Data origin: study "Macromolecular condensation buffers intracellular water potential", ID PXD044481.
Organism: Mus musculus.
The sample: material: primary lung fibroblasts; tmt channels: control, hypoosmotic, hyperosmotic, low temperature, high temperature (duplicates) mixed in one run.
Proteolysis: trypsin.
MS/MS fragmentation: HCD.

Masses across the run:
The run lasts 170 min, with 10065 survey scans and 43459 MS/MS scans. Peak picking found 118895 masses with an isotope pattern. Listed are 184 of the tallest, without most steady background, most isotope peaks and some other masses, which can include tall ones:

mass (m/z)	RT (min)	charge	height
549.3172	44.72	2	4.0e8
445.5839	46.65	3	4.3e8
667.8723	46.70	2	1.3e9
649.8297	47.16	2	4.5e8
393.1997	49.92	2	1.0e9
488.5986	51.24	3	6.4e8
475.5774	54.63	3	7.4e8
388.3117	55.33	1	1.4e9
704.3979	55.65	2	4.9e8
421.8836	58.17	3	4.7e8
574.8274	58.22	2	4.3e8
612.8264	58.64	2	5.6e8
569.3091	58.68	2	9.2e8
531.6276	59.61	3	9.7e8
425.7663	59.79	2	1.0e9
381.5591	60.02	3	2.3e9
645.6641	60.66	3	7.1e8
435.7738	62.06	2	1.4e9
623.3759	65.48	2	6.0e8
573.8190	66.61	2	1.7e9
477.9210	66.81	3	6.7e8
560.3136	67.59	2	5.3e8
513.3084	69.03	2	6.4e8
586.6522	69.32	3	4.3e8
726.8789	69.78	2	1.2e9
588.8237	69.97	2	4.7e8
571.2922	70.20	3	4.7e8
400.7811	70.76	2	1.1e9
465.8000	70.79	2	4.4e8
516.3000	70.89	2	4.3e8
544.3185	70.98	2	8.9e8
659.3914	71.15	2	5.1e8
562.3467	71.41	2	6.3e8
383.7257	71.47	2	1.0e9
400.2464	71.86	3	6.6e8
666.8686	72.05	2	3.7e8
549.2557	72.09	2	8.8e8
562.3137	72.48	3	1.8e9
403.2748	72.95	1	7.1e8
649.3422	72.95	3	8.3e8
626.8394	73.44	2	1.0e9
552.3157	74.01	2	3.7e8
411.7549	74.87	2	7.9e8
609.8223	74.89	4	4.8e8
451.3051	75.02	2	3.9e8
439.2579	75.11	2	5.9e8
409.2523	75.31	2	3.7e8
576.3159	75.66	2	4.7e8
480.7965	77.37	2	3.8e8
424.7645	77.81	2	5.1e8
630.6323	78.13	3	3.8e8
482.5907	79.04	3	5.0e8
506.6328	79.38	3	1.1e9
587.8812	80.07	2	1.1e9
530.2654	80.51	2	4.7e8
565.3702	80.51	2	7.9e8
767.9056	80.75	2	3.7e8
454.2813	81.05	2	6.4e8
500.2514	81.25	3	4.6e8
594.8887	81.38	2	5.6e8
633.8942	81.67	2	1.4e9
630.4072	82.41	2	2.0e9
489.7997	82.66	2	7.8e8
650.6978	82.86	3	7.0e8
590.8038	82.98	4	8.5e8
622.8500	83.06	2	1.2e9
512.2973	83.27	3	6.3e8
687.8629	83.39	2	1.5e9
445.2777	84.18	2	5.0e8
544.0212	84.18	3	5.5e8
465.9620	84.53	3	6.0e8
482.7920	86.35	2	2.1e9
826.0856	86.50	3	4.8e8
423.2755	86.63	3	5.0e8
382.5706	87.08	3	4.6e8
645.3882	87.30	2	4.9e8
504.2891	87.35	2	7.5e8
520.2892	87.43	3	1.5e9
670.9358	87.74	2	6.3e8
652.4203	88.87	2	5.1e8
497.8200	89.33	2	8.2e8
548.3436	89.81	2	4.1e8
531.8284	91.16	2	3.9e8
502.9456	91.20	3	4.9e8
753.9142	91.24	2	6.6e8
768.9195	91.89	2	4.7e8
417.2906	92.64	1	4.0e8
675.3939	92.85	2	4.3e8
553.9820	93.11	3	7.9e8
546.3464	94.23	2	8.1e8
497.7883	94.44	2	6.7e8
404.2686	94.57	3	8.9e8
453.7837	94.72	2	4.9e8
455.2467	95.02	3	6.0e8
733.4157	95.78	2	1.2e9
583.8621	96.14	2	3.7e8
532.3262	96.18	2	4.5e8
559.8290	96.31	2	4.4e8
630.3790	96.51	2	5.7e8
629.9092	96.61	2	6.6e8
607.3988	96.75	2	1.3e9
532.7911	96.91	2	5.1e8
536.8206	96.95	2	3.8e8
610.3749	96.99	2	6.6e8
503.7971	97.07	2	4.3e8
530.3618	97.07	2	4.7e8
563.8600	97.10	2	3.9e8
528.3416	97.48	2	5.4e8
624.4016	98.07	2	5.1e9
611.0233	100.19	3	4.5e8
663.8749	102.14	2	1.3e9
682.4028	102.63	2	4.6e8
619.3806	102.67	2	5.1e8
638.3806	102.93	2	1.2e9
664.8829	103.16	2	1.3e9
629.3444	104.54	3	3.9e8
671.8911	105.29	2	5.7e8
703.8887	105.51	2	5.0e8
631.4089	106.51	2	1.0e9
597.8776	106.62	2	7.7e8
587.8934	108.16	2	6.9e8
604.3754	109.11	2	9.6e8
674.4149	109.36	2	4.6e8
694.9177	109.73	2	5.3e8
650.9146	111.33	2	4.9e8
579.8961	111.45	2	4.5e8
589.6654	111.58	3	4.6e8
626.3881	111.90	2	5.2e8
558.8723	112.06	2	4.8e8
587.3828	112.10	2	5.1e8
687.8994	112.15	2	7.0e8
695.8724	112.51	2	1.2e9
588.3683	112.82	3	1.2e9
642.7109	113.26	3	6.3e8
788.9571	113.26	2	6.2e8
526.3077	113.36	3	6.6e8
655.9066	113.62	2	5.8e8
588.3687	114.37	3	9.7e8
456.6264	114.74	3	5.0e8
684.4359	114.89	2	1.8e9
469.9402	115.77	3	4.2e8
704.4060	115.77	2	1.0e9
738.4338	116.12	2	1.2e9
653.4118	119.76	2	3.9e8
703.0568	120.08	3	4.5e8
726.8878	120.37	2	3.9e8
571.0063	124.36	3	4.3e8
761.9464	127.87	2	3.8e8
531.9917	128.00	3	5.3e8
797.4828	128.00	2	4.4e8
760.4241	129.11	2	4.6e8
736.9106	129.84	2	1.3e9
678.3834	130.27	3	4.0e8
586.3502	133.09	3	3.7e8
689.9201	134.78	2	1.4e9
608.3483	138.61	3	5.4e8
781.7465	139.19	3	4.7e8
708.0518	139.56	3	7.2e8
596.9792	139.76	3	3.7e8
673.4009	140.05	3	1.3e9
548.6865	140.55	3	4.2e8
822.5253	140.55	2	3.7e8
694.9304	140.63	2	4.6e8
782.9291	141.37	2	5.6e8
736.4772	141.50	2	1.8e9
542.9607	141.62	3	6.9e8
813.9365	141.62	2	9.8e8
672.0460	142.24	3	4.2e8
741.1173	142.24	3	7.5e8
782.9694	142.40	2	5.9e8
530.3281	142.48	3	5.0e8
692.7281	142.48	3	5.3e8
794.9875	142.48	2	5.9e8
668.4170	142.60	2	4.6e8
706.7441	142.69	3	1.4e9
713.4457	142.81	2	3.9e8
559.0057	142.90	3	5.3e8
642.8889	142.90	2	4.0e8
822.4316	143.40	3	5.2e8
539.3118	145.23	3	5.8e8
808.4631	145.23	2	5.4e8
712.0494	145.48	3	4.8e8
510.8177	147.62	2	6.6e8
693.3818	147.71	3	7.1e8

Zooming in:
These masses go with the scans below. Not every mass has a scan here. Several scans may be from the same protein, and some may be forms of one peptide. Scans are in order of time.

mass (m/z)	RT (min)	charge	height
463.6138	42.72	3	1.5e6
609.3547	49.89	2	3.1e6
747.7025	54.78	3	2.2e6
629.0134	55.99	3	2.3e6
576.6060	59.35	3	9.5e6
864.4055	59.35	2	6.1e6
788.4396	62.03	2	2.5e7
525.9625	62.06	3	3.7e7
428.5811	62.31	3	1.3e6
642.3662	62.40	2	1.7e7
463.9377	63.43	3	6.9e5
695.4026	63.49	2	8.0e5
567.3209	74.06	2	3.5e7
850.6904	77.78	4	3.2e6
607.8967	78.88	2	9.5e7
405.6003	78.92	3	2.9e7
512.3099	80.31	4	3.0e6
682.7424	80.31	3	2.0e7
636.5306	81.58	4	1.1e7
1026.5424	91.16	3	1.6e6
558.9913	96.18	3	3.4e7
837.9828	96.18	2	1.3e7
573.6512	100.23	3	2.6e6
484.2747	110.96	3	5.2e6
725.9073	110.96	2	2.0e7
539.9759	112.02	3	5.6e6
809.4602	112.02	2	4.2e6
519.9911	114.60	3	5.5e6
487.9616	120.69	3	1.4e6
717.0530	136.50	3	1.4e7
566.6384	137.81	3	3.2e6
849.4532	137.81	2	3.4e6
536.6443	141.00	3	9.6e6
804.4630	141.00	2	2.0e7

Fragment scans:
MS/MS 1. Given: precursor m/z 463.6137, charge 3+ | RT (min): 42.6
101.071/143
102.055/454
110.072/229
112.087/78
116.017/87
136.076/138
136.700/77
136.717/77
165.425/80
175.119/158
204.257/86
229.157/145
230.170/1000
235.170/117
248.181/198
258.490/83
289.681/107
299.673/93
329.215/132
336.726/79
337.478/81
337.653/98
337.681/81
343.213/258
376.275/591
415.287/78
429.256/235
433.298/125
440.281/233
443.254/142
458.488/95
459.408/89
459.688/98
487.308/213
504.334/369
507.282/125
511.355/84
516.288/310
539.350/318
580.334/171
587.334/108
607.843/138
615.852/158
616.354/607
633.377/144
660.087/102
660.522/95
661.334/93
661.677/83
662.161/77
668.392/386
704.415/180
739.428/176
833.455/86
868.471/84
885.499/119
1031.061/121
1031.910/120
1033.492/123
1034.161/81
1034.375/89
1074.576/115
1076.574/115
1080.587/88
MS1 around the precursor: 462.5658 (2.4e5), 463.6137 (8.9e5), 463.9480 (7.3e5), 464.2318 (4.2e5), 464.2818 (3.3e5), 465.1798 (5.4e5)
Call: [+229.1629]-ARVEAEQK[+229.1629]
Match probability: 99%
Matched peaks:
immonium Q	101.071
immonium E	102.055
immonium R-NH3	112.087
b2 2+	229.157
tag ion	230.170
b4 2+	343.213
y1	376.275
b2-NH3	440.281
b6 2+	443.254
y2-NH3	487.308
y2	504.334
b7 2+	507.282
b3-NH3	539.350
y3-NH3	616.354
y3	633.377
b4-NH3	668.392
y4	704.415
b5-NH3	739.428
y5	833.455
b6-NH3	868.471
b6	885.499

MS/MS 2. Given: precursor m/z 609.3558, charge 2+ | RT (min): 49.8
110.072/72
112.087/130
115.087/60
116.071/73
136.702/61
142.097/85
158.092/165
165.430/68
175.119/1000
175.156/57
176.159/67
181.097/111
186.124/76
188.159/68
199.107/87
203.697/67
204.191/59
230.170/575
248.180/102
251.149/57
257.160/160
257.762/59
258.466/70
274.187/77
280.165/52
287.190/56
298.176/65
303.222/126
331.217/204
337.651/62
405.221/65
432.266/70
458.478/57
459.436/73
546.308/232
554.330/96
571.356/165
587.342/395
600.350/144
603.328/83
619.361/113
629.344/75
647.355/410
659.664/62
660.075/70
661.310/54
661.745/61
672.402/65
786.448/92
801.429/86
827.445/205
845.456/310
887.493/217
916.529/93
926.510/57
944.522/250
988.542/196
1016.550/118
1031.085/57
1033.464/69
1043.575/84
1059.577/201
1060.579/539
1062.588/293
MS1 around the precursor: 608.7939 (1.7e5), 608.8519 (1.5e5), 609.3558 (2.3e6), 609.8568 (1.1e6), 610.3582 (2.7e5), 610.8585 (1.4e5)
Call: [+229.1629]-TTNTPTVVR
Match probability: 99%
Matched peaks:
immonium R-NH3	112.087
y1-NH3	158.092
y1	175.119
internal TP-H2O	181.097
internal TP	199.107
tag ion	230.170
y2-NH3	257.160
y2	274.187
internal PTV-H2O	280.165
internal PTV	298.176
a1	303.222
b1	331.217
b2	432.266
b3	546.308
y5-NH3	554.330
y5	571.356
precursor-H2O 2+	600.350
a4	619.361
b4-H2O	629.344
b4	647.355
y6	672.402
y7	786.448
b6-H2O	827.445
b6	845.456
y8	887.493
a7	916.529
b7-H2O	926.510
b7	944.522

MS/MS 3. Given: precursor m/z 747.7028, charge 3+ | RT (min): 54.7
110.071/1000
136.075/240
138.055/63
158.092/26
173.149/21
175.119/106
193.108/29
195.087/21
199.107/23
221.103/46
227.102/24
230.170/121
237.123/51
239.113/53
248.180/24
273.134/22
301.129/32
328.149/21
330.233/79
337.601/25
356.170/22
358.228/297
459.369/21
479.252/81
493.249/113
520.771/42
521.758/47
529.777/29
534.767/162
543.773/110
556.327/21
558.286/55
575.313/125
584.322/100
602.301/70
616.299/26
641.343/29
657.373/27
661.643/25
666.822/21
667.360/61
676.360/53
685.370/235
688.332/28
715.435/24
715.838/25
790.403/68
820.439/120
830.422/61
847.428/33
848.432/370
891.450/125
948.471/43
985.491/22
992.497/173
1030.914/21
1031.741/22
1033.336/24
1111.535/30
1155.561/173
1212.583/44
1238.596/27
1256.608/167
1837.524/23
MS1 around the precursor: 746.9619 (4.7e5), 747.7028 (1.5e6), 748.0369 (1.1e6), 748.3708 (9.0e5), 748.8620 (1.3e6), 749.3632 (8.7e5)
Call: [+229.1629]-QPETYHTYTTNTPTTTR
Match probability: 99%
Matched peaks:
immonium H	110.071
immonium Y	136.075
y1-NH3	158.092
y1	175.119
internal TP	199.107
internal HT-H2O	221.103
internal PE	227.102
tag ion	230.170
internal HT	239.113
internal YH-CO	273.134
internal YH	301.129
internal PET	328.149
a1	330.233
b1	358.228
b6 2+	493.249
b7-H2O 2+	534.767
b7 2+	543.773
a3	556.327
y5-NH3	558.286
y5	575.313
b3	584.322
b8-H2O 2+	616.299
a4	657.373
b9-H2O 2+	666.822
b4-H2O	667.360
y6	676.360
b4	685.370
y12-H2O 2+	688.332
y7	790.403
a5	820.439
b5-H2O	830.422
b5	848.432
y8	891.450
b6	985.491
y9	992.497
y10	1155.561
y11-H2O	1238.596
y11	1256.608

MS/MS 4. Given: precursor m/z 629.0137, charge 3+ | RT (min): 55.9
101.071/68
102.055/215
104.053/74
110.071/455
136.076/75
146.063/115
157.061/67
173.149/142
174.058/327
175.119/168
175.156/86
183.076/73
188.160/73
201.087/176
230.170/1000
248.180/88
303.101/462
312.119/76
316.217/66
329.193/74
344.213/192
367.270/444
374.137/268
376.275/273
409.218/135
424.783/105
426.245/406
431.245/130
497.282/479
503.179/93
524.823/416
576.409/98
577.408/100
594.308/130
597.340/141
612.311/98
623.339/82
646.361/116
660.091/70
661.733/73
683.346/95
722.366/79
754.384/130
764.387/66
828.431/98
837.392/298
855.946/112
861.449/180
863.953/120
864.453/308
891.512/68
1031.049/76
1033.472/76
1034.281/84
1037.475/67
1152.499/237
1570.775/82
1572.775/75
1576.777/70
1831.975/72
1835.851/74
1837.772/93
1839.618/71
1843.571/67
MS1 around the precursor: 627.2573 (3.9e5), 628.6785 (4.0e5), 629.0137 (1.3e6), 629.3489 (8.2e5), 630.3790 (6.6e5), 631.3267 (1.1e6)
Call: [+229.1629]-NSYQDAEDK[+229.1629]K[+229.1629]
Match probability: 99%
Matched peaks:
immonium Q	101.071
immonium E	102.055
immonium Y	136.076
tag ion	230.170
a1	316.217
b1	344.213
y2 2+	367.270
y1	376.275
y3 2+	424.783
b2	431.245
y5 2+	524.823
b3	594.308
precursor-NH3 3+	623.339
y7 2+	646.361
b4	722.366
b5	837.392
b7	1037.475
b8	1152.499

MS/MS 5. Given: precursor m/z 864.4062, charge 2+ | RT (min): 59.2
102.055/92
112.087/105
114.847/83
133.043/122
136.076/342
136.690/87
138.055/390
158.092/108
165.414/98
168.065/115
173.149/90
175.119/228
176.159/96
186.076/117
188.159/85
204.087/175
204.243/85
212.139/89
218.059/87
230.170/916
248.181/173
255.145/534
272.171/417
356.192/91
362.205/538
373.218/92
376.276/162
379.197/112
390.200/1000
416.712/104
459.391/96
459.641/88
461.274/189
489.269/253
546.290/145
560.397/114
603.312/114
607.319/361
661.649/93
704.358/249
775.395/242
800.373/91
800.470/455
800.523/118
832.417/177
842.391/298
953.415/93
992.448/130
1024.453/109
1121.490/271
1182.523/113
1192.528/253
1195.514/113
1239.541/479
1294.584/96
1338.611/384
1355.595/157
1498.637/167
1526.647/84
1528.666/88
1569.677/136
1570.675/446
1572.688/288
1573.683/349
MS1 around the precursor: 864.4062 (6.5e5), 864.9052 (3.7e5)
Call: [+229.1629]-C[+57.0215]VGGTAGC[+57.0215]EAYTPR
Match probability: 99%
Matched peaks:
immonium E	102.055
immonium R-NH3	112.087
immonium C(cam)	133.043
immonium Y	136.076
y1-NH3	158.092
y1	175.119
internal GC[+57.0215]	218.059
tag ion	230.170
y2-NH3	255.145
y2	272.171
y3-NH3	356.192
a1	362.205
y3	373.218
b1	390.200
a2	461.274
b2	489.269
b3	546.290
b4	603.312
y5	607.319
b5	704.358
b6	775.395
b7	832.417
y8	953.415
b8	992.448
y9	1024.453
b9	1121.490
y11	1182.523
b10	1192.528
y12	1239.541
y13	1338.611
b11	1355.595

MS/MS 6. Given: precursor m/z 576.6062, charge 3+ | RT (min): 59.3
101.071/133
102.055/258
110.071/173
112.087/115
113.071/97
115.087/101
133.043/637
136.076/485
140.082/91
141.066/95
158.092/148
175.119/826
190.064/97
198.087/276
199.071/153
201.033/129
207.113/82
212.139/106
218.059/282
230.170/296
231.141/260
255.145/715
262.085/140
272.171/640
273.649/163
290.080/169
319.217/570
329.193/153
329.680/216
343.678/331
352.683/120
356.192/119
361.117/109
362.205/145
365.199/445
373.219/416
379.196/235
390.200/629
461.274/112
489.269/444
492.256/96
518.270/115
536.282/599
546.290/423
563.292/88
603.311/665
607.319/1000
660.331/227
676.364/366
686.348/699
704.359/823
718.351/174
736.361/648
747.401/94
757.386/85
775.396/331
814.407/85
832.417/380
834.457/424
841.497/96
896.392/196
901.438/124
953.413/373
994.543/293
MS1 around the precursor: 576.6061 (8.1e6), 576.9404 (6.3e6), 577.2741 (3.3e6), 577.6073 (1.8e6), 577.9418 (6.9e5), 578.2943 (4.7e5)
Same neutral mass as scan 5, in a different charge state and at about the same time. Recurring here: that scan's b5, b6, b7, y1, y2, y3, y5 and y8.
Call: [+229.1629]-C[+57.0215]VGGTAGC[+57.0215]EAYTPR
Match probability: 99%
Matched peaks:
immonium E	102.055
immonium R-NH3	112.087
immonium C(cam)	133.043
immonium Y	136.076
y1-NH3	158.092
y1	175.119
internal GC[+57.0215]-CO	190.064
internal GC[+57.0215]	218.059
tag ion	230.170
y2-NH3	255.145
internal C[+57.0215]E-CO	262.085
y2	272.171
internal C[+57.0215]E	290.080
y3-NH3	356.192
internal C[+57.0215]EA	361.117
a1	362.205
y3	373.219
b1	390.200
a2	461.274
b2	489.269
y4-H2O	518.270
y4	536.282
b3	546.290
b4	603.311
y5	607.319
a5	676.364
b5-H2O	686.348
b5	704.359
y6-H2O	718.351
y6	736.361
a6	747.401
b6-H2O	757.386
b6	775.396
b7-H2O	814.407
b7	832.417
y7	896.392
y8	953.413

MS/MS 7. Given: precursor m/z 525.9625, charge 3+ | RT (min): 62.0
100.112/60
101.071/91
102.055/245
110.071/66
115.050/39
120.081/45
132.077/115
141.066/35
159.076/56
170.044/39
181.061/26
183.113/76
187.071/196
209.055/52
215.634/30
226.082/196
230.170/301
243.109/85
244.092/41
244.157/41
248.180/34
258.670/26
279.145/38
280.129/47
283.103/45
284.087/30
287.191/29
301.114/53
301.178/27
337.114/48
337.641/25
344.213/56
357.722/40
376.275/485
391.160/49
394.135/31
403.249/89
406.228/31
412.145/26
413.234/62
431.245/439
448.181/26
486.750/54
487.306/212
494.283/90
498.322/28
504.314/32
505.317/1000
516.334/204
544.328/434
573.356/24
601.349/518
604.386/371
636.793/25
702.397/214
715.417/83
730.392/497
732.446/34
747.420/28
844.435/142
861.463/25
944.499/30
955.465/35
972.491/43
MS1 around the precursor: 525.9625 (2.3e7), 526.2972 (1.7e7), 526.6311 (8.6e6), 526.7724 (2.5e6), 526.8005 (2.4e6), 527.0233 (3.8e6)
Call: [+229.1629]-GGSLGENQVEK[+229.1629]
Match probability: 99%
Matched peaks:
immonium Q	101.071
immonium E	102.055
internal GE-CO	159.076
internal GE	187.071
internal EN-H2O	226.082
tag ion	230.170
internal NQ	243.109
internal EN	244.092
y2-H2O 2+	244.157
internal GEN-H2O	283.103
b1	287.191
internal GEN	301.114
b2	344.213
y4-H2O 2+	357.722
y1	376.275
a3	403.249
b3-H2O	413.234
b3	431.245
y2-H2O	487.306
y2	505.317
a4	516.334
b4	544.328
a5	573.356
b5	601.349
y3	604.386
a6	702.397
y4-NH3	715.417
b6	730.392
y4	732.446
b7	844.435
a8	944.499
b8-NH3	955.465
b8	972.491

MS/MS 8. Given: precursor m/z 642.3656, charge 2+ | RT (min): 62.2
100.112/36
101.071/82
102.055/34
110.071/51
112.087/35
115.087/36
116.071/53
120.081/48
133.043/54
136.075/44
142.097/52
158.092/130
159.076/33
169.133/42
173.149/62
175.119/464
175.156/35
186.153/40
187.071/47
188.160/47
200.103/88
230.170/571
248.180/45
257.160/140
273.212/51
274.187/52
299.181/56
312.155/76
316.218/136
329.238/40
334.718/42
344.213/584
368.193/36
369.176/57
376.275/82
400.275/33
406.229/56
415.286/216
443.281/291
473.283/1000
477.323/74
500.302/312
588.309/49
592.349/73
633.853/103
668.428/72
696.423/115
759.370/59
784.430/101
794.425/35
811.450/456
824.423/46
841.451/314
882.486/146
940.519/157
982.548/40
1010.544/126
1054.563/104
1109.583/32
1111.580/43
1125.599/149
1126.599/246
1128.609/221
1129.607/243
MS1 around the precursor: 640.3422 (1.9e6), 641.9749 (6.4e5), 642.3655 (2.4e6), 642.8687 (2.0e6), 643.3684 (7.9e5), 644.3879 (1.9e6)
Call: [+229.1629]-NVGPVDAQVR
Match probability: 99%
Matched peaks:
immonium Q	101.071
immonium R-NH3	112.087
y1-NH3	158.092
internal DA-CO	159.076
y1	175.119
internal DA	187.071
internal AQ	200.103
tag ion	230.170
y2-NH3	257.160
y2	274.187
internal PVD	312.155
a1	316.218
b1	344.213
internal GPVD	369.176
a2	415.286
b2	443.281
y4	473.283
b3	500.302
y5	588.309
precursor-NH3 2+	633.853
a5	668.428
b5	696.423
y7	784.430
b6-NH3	794.425
b6	811.450
y8-NH3	824.423
y8	841.451
b7	882.486
y9	940.519
a8	982.548
b8	1010.544

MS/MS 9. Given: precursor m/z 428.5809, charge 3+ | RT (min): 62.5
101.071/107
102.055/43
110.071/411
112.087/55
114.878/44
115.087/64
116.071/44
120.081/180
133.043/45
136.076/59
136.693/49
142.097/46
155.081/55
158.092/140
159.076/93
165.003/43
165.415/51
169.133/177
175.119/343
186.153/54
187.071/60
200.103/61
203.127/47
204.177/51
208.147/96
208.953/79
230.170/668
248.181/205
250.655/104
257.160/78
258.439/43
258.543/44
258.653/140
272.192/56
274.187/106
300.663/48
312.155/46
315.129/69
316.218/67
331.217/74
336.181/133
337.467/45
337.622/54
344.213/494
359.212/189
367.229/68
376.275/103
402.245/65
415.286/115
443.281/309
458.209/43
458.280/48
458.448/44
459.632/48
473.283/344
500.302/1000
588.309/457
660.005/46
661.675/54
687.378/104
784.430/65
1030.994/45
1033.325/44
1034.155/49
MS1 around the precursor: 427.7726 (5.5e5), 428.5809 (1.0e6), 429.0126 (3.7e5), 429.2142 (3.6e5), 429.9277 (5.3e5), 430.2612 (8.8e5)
Same neutral mass as scan 8, at another charge and at about the same time. The peaks in common include scan 8's b1, b2, b3, y1, y2, y4, y5 and y7.
Call: [+229.1629]-NVGPVDAQVR
Match probability: 99%
Matched peaks:
immonium Q	101.071
immonium R-NH3	112.087
internal GP	155.081
y1-NH3	158.092
internal DA-CO	159.076
y1	175.119
internal DA	187.071
internal AQ	200.103
tag ion	230.170
y2-NH3	257.160
y2	274.187
internal PVD	312.155
internal DAQ	315.129
a1	316.218
b1	344.213
y3	402.245
a2	415.286
b2	443.281
y4	473.283
b3	500.302
y5	588.309
y6	687.378
y7	784.430

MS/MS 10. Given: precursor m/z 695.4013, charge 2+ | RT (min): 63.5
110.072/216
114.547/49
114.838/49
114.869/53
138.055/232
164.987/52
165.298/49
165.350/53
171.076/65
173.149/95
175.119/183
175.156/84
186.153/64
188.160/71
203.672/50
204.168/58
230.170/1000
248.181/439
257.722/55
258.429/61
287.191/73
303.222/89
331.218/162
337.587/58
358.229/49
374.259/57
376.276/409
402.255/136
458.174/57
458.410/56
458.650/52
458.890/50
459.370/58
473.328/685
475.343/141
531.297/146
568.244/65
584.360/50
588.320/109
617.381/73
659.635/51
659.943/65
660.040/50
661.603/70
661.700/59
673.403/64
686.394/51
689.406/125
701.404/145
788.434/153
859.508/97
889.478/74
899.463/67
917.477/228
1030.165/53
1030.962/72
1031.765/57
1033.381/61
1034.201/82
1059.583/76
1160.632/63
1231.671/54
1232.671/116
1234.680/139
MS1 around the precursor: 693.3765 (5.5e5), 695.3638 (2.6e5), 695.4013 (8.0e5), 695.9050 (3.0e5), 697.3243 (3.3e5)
Call: [+229.1629]-TAEGLSEPK[+229.1629]
Match probability: 99%
Matched peaks:
tag ion	230.170
a1	303.222
b1	331.218
a2	374.259
y1	376.276
b2	402.255
y2	473.328
b3	531.297
y3-H2O	584.360
b4	588.320
a5	673.403
precursor-H2O 2+	686.394
y4	689.406
b5	701.404
b6	788.434
y6	859.508
a7	889.478
b7-H2O	899.463
b7	917.477
y8	1059.583

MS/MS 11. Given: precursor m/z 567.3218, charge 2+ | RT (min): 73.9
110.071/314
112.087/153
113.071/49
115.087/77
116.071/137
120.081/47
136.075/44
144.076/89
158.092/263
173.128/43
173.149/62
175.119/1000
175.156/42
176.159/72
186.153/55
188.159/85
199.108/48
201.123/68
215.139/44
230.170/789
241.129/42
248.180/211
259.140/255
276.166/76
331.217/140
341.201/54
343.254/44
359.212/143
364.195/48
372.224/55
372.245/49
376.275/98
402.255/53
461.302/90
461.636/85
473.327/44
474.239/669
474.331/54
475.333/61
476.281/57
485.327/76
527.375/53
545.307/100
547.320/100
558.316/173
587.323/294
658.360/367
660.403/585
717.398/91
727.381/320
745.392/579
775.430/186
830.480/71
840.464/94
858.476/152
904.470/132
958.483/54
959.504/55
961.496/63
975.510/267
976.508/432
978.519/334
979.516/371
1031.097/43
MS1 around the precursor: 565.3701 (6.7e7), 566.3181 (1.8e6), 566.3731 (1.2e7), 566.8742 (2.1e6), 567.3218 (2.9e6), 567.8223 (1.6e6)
Call: [+229.1629]-EDIASLTR
Match probability: 98%
Matched peaks:
immonium R-NH3	112.087
y1-NH3	158.092
internal SL-CO	173.128
y1	175.119
internal SL	201.123
internal LT	215.139
tag ion	230.170
y2-NH3	259.140
y2	276.166
a1	331.217
b1	359.212
y3-NH3	372.224
b2	474.239
y4	476.281
y5	547.320
precursor-H2O 2+	558.316
b3	587.323
b4	658.360
y6	660.403
a5	717.398
b5-H2O	727.381
b5	745.392
y7	775.430
a6	830.480
b6-H2O	840.464
b6	858.476

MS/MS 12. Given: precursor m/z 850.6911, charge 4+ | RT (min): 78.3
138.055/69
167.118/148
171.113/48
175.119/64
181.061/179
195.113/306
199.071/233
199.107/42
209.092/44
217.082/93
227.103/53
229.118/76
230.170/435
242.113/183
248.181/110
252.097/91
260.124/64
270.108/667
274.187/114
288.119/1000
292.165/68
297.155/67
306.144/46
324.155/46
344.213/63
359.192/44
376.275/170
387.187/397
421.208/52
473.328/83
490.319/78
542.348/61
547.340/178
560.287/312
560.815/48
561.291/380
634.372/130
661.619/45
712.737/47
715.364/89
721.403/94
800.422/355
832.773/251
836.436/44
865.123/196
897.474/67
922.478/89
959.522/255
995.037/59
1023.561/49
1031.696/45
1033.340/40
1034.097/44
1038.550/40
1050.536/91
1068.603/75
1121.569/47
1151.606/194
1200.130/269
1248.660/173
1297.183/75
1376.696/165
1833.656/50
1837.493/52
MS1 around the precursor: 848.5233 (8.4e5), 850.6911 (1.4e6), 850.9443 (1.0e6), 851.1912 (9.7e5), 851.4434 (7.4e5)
Call: [+42.0106]-SSAVEPPPPPPPESAPSK[+229.1629]PSAAGAGGSSSGNK[+229.1629]
Match probability: 99%
Matched peaks:
internal PP-CO	167.118
internal AV	171.113
internal PP	195.113
b2-H2O	199.071
internal EP-CO	199.107
internal EP-H2O	209.092
b2	217.082
internal EP	227.103
internal VE	229.118
tag ion	230.170
a3	260.124
b3-H2O	270.108
b3	288.119
internal PPP	292.165
internal EPP-H2O	306.144
internal EPP	324.155
a4	359.192
y1	376.275
b4	387.187
internal EPPP	421.208
y2	490.319
internal PSK[+229.1629]	542.348
y3	547.340
y11 2+	561.291
y4	634.372
y5	721.403
y22 3+	800.422
y23 3+	832.773
y24 3+	865.123
y25 3+	897.474
y8	922.478
y17 2+	959.522
y18 2+	995.037
y19 2+	1038.550
y10	1050.536
y11	1121.569
y21 2+	1151.606
y22 2+	1200.130
y23 2+	1248.660
y24 2+	1297.183
y14	1376.696

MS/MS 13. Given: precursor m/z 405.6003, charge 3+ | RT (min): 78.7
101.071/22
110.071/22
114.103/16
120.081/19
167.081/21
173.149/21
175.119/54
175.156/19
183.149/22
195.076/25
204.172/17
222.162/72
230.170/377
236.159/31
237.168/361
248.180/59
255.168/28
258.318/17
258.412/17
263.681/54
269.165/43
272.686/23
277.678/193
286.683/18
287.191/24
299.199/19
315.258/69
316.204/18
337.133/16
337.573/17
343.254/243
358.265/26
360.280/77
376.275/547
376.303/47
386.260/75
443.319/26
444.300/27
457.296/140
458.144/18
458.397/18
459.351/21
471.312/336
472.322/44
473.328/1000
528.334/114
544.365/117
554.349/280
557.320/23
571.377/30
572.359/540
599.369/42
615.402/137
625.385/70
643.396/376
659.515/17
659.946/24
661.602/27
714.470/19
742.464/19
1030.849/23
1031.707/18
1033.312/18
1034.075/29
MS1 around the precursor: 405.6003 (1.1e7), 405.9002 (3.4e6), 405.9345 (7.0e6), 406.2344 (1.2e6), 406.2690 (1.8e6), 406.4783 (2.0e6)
Call: [+229.1629]-LQTAVPK[+229.1629]
Match probability: 98%
Matched peaks:
immonium Q	101.071
tag ion	230.170
y2 2+	237.168
a1	315.258
b1	343.254
y1-H2O	358.265
y1	376.275
a2	443.319
b2	471.312
y2	473.328
a3	544.365
b3-H2O	554.349
b3	572.359
a4	615.402
b4-H2O	625.385
b4	643.396
a5	714.470
b5	742.464

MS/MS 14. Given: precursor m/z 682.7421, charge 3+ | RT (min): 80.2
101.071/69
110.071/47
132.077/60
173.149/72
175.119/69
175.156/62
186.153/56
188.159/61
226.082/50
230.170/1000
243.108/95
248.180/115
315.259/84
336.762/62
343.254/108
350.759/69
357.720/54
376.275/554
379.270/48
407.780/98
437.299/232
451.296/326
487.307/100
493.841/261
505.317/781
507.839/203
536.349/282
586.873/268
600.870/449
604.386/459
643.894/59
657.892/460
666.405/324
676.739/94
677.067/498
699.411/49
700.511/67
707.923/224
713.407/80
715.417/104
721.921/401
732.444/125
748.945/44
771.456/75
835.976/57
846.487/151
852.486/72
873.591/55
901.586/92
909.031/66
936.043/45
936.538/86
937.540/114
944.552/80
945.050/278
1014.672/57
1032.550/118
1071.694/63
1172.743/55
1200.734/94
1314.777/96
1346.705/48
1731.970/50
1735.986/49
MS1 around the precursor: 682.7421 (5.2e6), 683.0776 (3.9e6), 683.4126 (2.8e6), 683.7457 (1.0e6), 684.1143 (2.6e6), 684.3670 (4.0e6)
Against scan 7, this peptide measures about 470.34 Da heavier. Recurring here: scan 7's y1, y2, y3 and y4. Shifted by that mass: scan 7's b3 to 901.586 (b5 here), b4 to 1014.672 (b6 here), b5 to 1071.694 (b7 here), b6 to 1200.734 (b8 here), b7 to 1314.777 (b9 here).
Call: [+229.1629]-LK[+229.1629]GGSLGENQVEK[+229.1629]
Match probability: 99%
Matched peaks:
immonium Q	101.071
tag ion	230.170
internal NQ	243.108
a1	315.259
b1	343.254
b2 2+	350.759
y4-H2O 2+	357.720
y1	376.275
b3 2+	379.270
b4 2+	407.780
b5 2+	451.296
y2-H2O	487.307
y2	505.317
b6 2+	507.839
b7 2+	536.349
b8 2+	600.870
y3	604.386
b9 2+	657.892
precursor-H2O 3+	676.739
precursor-NH3 3+	677.067
b2	700.511
b10-NH3 2+	713.407
y4-NH3	715.417
b10 2+	721.921
y4	732.444
b11 2+	771.456
b12 2+	835.976
y5	846.487
y12 2+	852.486
a5	873.591
b5	901.586
b6	1014.672
y7	1032.550
b7	1071.694
a8	1172.743
b8	1200.734
b9	1314.777
y11	1346.705

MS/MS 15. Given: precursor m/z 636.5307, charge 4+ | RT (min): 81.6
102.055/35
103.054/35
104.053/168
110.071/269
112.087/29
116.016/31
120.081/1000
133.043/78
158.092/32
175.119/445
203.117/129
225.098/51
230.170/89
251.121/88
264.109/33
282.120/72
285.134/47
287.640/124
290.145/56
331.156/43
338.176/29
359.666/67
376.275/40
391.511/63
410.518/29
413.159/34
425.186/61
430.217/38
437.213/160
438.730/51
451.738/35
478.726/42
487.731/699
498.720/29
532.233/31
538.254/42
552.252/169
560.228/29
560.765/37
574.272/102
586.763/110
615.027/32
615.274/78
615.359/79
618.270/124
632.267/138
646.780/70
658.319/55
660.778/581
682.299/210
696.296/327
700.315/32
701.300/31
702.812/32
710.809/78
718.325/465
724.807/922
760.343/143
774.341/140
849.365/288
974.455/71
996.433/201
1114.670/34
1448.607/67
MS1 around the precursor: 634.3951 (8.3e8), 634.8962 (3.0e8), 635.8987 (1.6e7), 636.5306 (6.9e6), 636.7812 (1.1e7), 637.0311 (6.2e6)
Call: [+229.1629]-REC[+57.0215]PSDEC[+57.0215]GAGVFMGSHFDR
Match probability: 99%
Matched peaks:
immonium E	102.055
immonium M	104.053
immonium H	110.071
immonium R-NH3	112.087
immonium F	120.081
immonium C(cam)	133.043
y1-NH3	158.092
y1	175.119
internal SH	225.098
tag ion	230.170
internal GSH-H2O	264.109
internal GSH	282.120
internal HF	285.134
y4 2+	287.640
y2	290.145
y5 2+	331.156
b3 2+	338.176
y6 2+	359.666
internal MGSH	413.159
y7 2+	425.186
b5 2+	430.217
y3	437.213
b6-H2O 2+	478.726
b6 2+	487.731
y8 2+	498.720
b7 2+	552.252
y4	574.272
b8 2+	632.267
b3-NH3	658.319
b9 2+	660.778
b10 2+	696.296
y6-H2O	700.315
y6-NH3	701.300
y6	718.325
b11 2+	724.807
b12 2+	774.341
y7	849.365
b6	974.455
y8	996.433
b11	1448.607

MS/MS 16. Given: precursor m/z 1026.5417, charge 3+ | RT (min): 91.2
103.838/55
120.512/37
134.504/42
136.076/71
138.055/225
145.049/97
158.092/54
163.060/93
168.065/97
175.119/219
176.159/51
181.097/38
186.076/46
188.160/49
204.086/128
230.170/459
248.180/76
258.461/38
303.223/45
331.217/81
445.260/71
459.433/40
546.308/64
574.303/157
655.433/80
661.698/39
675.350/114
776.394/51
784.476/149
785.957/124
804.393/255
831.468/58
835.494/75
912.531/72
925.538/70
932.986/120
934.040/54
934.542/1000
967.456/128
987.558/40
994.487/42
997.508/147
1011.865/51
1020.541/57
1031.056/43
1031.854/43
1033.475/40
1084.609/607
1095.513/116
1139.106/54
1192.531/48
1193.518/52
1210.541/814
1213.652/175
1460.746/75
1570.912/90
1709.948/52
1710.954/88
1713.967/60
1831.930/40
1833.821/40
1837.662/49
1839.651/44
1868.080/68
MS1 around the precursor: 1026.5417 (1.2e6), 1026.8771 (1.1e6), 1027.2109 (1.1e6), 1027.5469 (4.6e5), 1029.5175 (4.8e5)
Call: [+229.1629]-TNETEYQDPTVK[+229.1629]EPGVNTTLQVR
Match probability: 99%
Matched peaks:
immonium Y	136.076
y1-NH3	158.092
y1	175.119
tag ion	230.170
a1	303.223
b1	331.217
b2	445.260
a3	546.308
b3	574.303
internal PTVK[+229.1629]	655.433
b4	675.350
a5	776.394
internal PTVK[+229.1629]E	784.476
y12 2+	785.957
b5	804.393
y7	831.468
y13 2+	835.494
y8-H2O	912.531
y15-H2O 2+	925.538
b12 2+	932.986
y15 2+	934.542
b6	967.456
y9	987.558
b13 2+	997.508
precursor-H2O 3+	1020.541
y10	1084.609
b7	1095.513
b8-H2O	1192.531
b8-NH3	1193.518
b8	1210.541
y11	1213.652
y12	1570.912
y15	1868.080

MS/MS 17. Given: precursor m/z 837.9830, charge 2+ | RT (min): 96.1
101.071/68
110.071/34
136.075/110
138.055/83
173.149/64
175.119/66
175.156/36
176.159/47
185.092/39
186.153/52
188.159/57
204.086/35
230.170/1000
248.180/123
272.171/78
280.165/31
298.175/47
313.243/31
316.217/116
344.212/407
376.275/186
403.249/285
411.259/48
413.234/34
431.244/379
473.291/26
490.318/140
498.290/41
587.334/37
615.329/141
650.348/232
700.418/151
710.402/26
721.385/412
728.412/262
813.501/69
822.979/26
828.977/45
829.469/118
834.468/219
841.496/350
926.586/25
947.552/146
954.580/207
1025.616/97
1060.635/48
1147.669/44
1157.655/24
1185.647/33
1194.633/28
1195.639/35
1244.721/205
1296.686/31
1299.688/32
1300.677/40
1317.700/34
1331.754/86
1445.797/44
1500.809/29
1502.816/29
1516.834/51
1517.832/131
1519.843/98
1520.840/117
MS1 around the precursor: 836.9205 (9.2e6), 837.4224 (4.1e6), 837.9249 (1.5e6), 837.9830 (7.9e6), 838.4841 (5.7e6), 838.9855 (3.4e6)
Call: [+229.1629]-NSPSLLIAC[+57.0215]NK[+229.1629]
Match probability: 99%
Matched peaks:
internal SP	185.092
tag ion	230.170
internal PSL-H2O	280.165
internal PSL	298.175
a1	316.217
b1	344.212
y1	376.275
a2	403.249
internal PSLL	411.259
b2-H2O	413.234
b2	431.244
y2-NH3	473.291
y2	490.318
a4	587.334
b4	615.329
y3	650.348
a5	700.418
b5-H2O	710.402
y4	721.385
b5	728.412
a6	813.501
precursor-H2O 2+	828.977
precursor-NH3 2+	829.469
y5	834.468
b6	841.496
a7	926.586
y6	947.552
b7	954.580
b8	1025.616
y7	1060.635
y8	1147.669
a9	1157.655
b9	1185.647
y9	1244.721
b10	1299.688
y10	1331.754

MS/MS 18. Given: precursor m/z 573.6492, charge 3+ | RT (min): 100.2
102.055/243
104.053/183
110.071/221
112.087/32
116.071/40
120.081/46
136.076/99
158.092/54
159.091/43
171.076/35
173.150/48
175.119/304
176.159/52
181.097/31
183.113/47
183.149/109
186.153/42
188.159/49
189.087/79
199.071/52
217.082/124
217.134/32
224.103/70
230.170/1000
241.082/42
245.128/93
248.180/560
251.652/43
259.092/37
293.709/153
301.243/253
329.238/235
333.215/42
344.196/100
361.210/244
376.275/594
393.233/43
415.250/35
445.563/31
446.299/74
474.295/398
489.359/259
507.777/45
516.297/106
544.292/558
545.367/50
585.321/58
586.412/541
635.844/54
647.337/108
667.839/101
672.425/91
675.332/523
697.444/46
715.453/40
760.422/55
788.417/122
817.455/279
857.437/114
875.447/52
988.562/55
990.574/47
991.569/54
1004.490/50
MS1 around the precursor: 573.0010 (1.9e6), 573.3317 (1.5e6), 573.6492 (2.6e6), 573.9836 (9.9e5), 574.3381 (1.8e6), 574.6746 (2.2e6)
Call: [+229.1629]-GAGEMLSEEPLK[+229.1629]
Match probability: 99%
Matched peaks:
immonium E	102.055
immonium M	104.053
tag ion	230.170
y3 2+	293.709
y1	376.275
b3	415.250
y2	489.359
a4	516.297
b4	544.292
y3	586.412
a5	647.337
b5	675.332
y4-H2O	697.444
y4	715.453
a6	760.422
b6	788.417
b7-H2O	857.437
b7	875.447
b8	1004.490

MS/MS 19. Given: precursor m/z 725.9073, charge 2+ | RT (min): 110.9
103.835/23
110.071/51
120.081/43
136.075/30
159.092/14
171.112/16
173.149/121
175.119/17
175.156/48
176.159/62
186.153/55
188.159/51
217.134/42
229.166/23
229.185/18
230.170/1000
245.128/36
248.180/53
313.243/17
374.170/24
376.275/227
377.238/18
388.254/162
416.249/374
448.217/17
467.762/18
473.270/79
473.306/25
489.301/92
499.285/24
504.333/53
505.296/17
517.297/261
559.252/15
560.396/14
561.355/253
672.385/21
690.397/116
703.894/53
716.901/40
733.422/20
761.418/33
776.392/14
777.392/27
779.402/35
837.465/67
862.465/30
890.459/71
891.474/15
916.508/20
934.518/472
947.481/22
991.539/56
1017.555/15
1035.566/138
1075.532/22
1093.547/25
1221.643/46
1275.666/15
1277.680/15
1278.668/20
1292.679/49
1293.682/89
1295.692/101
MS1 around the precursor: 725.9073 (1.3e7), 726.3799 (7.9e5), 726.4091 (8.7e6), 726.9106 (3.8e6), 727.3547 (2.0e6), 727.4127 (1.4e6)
Call: [+229.1629]-WTPFEGQK[+229.1629]
Match probability: 99%
Matched peaks:
immonium F	120.081
immonium W	159.092
internal PF-CO	217.134
tag ion	230.170
internal PF	245.128
internal PFE	374.170
y1	376.275
a1	388.254
b1	416.249
y6 2+	467.762
a2	489.301
b2-H2O	499.285
y2	504.333
b2	517.297
internal PFEGQ	559.252
y3	561.355
y4-H2O	672.385
y4	690.397
precursor-H2O 2+	716.901
a4	733.422
b4	761.418
y5	837.465
a5	862.465
b5	890.459
y6-H2O	916.508
y6	934.518
b6	947.481
y7-H2O	1017.555
y7	1035.566
b7	1075.532

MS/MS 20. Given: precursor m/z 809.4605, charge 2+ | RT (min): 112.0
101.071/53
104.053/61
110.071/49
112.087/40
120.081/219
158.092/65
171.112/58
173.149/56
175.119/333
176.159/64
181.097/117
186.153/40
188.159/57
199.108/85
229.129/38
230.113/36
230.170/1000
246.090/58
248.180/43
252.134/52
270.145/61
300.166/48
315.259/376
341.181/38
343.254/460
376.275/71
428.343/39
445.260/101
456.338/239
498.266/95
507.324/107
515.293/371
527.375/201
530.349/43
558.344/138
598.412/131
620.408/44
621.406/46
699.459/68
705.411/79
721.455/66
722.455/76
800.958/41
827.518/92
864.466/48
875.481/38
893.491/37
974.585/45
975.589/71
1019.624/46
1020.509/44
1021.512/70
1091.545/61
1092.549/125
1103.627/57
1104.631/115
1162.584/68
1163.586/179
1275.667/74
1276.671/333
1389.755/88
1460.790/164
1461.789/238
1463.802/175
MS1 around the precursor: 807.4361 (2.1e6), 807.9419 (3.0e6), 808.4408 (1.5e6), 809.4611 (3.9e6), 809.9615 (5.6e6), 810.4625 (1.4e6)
Call: [+229.1629]-ILAATQFEPTAAR
Match probability: 99%
Matched peaks:
immonium Q	101.071
immonium R-NH3	112.087
immonium F	120.081
y1-NH3	158.092
internal PT-CO	171.112
y1	175.119
internal PT-H2O	181.097
internal PT	199.108
y2-NH3	229.129
internal TQ	230.113
tag ion	230.170
internal PTA-H2O	252.134
internal PTA	270.145
y3-NH3	300.166
a1	315.259
internal PTAA	341.181
b1	343.254
a2	428.343
b2	456.338
y5-NH3	498.266
y5	515.293
b3	527.375
b4	598.412
b5	699.459
b6	827.518
b7	974.585
y9	1020.509
y10	1091.545
b8	1103.627
y11	1162.584
y12	1275.667

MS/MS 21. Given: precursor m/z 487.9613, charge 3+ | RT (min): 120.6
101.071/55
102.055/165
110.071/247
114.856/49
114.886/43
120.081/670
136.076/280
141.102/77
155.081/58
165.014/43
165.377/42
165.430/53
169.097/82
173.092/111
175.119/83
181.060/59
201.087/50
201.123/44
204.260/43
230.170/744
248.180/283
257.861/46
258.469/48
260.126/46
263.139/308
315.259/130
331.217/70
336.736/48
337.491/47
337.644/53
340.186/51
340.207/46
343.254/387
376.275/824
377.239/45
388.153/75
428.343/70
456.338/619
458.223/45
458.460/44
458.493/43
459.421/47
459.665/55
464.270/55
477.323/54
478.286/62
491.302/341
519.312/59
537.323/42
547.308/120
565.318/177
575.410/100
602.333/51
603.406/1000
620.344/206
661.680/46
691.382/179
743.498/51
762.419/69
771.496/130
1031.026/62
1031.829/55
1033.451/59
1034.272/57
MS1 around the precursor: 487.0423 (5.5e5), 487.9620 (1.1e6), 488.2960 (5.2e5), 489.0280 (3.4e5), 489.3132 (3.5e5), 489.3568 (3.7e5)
Call: [+229.1629]-IIFPAAEDK[+229.1629]
Match probability: 99%
Matched peaks:
immonium E	102.055
immonium F	120.081
internal PA-CO	141.102
internal PA	169.097
internal AE-CO	173.092
internal AE	201.087
tag ion	230.170
a1	315.259
b1	343.254
y1	376.275
a2	428.343
b2	456.338
y2	491.302
a3	575.410
y3-H2O	602.333
b3	603.406
y3	620.344
y4	691.382
a5	743.498
y5	762.419
b5	771.496

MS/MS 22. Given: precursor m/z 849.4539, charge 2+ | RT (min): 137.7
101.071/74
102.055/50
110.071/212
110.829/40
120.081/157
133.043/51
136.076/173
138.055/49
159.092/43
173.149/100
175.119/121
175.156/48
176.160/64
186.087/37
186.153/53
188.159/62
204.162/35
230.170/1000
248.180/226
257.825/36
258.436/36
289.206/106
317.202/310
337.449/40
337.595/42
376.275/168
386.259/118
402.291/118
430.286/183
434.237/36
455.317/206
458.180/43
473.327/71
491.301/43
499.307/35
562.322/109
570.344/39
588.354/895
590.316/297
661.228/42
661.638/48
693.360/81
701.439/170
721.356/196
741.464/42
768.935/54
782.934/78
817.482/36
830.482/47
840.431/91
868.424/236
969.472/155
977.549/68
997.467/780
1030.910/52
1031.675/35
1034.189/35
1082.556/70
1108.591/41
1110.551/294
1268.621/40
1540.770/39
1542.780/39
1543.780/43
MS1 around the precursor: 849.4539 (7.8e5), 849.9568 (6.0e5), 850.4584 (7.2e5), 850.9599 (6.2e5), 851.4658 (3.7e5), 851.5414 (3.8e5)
Call: [+229.1629]-SLC[+57.0215]MFEIPK[+229.1629]D
Match probability: 99%
Matched peaks:
immonium E	102.055
immonium F	120.081
immonium C(cam)	133.043
tag ion	230.170
a1	289.206
b1	317.202
a2	402.291
b2	430.286
internal PK[+229.1629]	455.317
y2	491.301
a3	562.322
y3-H2O	570.344
y3	588.354
b3	590.316
a4	693.360
y4	701.439
b4	721.356
b9 2+	782.934
y5	830.482
a5	840.431
b5	868.424
a6	969.472
y6	977.549
b6	997.467
a7	1082.556
y7	1108.591
b7	1110.551
y8	1268.621

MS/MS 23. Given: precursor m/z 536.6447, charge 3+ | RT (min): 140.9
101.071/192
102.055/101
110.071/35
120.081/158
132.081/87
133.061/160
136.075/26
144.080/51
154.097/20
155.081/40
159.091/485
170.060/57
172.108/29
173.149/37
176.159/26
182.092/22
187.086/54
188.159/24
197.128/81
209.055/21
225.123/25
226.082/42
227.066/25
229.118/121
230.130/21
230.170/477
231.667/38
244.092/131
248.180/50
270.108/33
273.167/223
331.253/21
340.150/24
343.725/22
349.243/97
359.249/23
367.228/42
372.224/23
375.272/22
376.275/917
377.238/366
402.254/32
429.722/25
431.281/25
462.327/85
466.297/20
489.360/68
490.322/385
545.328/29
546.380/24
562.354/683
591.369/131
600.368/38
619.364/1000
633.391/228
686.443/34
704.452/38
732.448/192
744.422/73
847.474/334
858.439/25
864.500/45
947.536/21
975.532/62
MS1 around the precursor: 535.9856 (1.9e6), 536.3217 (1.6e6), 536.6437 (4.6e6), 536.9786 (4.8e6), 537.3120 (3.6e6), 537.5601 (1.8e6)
Call: [+229.1629]-FIEIDQAWK[+229.1629]
Match probability: 99%
Matched peaks:
immonium Q	101.071
immonium E	102.055
immonium F	120.081
immonium W	159.091
internal ID	229.118
tag ion	230.170
internal DQ	244.092
y2-NH3 2+	273.167
a1	349.243
y1-NH3	359.249
y1	376.275
b1	377.238
a2	462.327
b2	490.322
y2-NH3	545.328
y2	562.354
a3	591.369
b3	619.364
y3	633.391
a4	704.452
b4	732.448
y4-NH3	744.422
b5	847.474
a6	947.536
b6	975.532

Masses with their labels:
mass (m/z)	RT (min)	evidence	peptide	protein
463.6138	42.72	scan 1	[+229.1629]-ARVEAEQK[+229.1629]	Cald1
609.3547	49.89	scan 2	[+229.1629]-TTNTPTVVR	Hcfc1
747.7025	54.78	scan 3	[+229.1629]-QPETYHTYTTNTPTTTR	Hcfc1
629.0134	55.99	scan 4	[+229.1629]-NSYQDAEDK[+229.1629]K[+229.1629]	Cald1
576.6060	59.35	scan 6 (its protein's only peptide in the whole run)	[+229.1629]-C[+57.0215]VGGTAGC[+57.0215]EAYTPR	Saraf (rests on one peptide)
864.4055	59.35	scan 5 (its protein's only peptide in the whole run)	[+229.1629]-C[+57.0215]VGGTAGC[+57.0215]EAYTPR	Saraf (rests on one peptide)
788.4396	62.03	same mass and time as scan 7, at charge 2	[+229.1629]-GGSLGENQVEK[+229.1629]	Cald1
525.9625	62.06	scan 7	[+229.1629]-GGSLGENQVEK[+229.1629]	Cald1
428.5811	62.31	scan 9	[+229.1629]-NVGPVDAQVR	Dnajc24
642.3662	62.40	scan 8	[+229.1629]-NVGPVDAQVR	Dnajc24
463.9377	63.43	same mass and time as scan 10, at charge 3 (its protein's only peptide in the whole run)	[+229.1629]-TAEGLSEPK[+229.1629]	Kctd3 (rests on one peptide)
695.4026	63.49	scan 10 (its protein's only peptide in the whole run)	[+229.1629]-TAEGLSEPK[+229.1629]	Kctd3 (rests on one peptide)
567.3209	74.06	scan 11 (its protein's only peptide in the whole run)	[+229.1629]-EDIASLTR	Mrfap1 (rests on one peptide)
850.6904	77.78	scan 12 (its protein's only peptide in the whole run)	[+42.0106]-SSAVEPPPPPPPESAPSK[+229.1629]PSAAGAGGSSSGNK[+229.1629]	Smarca5 (rests on one peptide)
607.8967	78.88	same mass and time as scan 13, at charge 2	[+229.1629]-LQTAVPK[+229.1629]	Cald1
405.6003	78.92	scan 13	[+229.1629]-LQTAVPK[+229.1629]	Cald1
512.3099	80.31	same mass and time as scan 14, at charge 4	[+229.1629]-LK[+229.1629]GGSLGENQVEK[+229.1629]	Cald1
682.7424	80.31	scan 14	[+229.1629]-LK[+229.1629]GGSLGENQVEK[+229.1629]	Cald1
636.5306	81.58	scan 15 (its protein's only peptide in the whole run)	[+229.1629]-REC[+57.0215]PSDEC[+57.0215]GAGVFMGSHFDR	Rps27a (rests on one peptide)
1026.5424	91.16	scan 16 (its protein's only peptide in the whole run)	[+229.1629]-TNETEYQDPTVK[+229.1629]EPGVNTTLQVR	Micu2 (rests on one peptide)
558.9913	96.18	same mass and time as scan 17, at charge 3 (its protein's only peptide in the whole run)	[+229.1629]-NSPSLLIAC[+57.0215]NK[+229.1629]	Srprb (rests on one peptide)
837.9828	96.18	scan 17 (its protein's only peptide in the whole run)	[+229.1629]-NSPSLLIAC[+57.0215]NK[+229.1629]	Srprb (rests on one peptide)
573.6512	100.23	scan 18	[+229.1629]-GAGEMLSEEPLK[+229.1629]	Erap1
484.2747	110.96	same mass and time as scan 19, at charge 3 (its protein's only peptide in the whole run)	[+229.1629]-WTPFEGQK[+229.1629]	Cad (rests on one peptide)
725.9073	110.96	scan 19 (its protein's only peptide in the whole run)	[+229.1629]-WTPFEGQK[+229.1629]	Cad (rests on one peptide)
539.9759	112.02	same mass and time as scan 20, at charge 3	[+229.1629]-ILAATQFEPTAAR	Erap1
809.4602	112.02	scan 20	[+229.1629]-ILAATQFEPTAAR	Erap1
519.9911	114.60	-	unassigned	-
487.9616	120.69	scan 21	[+229.1629]-IIFPAAEDK[+229.1629]	Hdlbp
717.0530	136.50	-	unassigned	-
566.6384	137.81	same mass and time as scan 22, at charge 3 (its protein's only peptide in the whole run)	[+229.1629]-SLC[+57.0215]MFEIPK[+229.1629]D	Med9 (rests on one peptide)
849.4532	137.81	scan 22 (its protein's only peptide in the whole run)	[+229.1629]-SLC[+57.0215]MFEIPK[+229.1629]D	Med9 (rests on one peptide)
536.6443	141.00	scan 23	[+229.1629]-FIEIDQAWK[+229.1629]	Dnajc24
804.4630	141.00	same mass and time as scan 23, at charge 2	[+229.1629]-FIEIDQAWK[+229.1629]	Dnajc24

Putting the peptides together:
- Scans 1, 4, 7, 13 and 14: 5 peptides of Caldesmon 1 (Cald1, E9QA15). These scans cover residues 175-184, 196-208, 293-300 and 405-411 of its 768 residues.
- Scans 2 and 3: 2 peptides of Host cell factor 1 (Hcfc1, Q61191). These scans cover residues 1138-1146 and 1232-1248 of its 2045 residues.
- Scans 8, 9 and 23: 2 peptides of DnaJ homolog subfamily C member 24 (Dnajc24, Q91ZF0). These scans cover residues 58-66 and 88-97 of its 148 residues.
- Scans 18 and 20: 2 peptides of Endoplasmic reticulum aminopeptidase 1 (Erap1, Q9EQH2). These scans cover residues 99-110 and 165-177 of its 930 residues.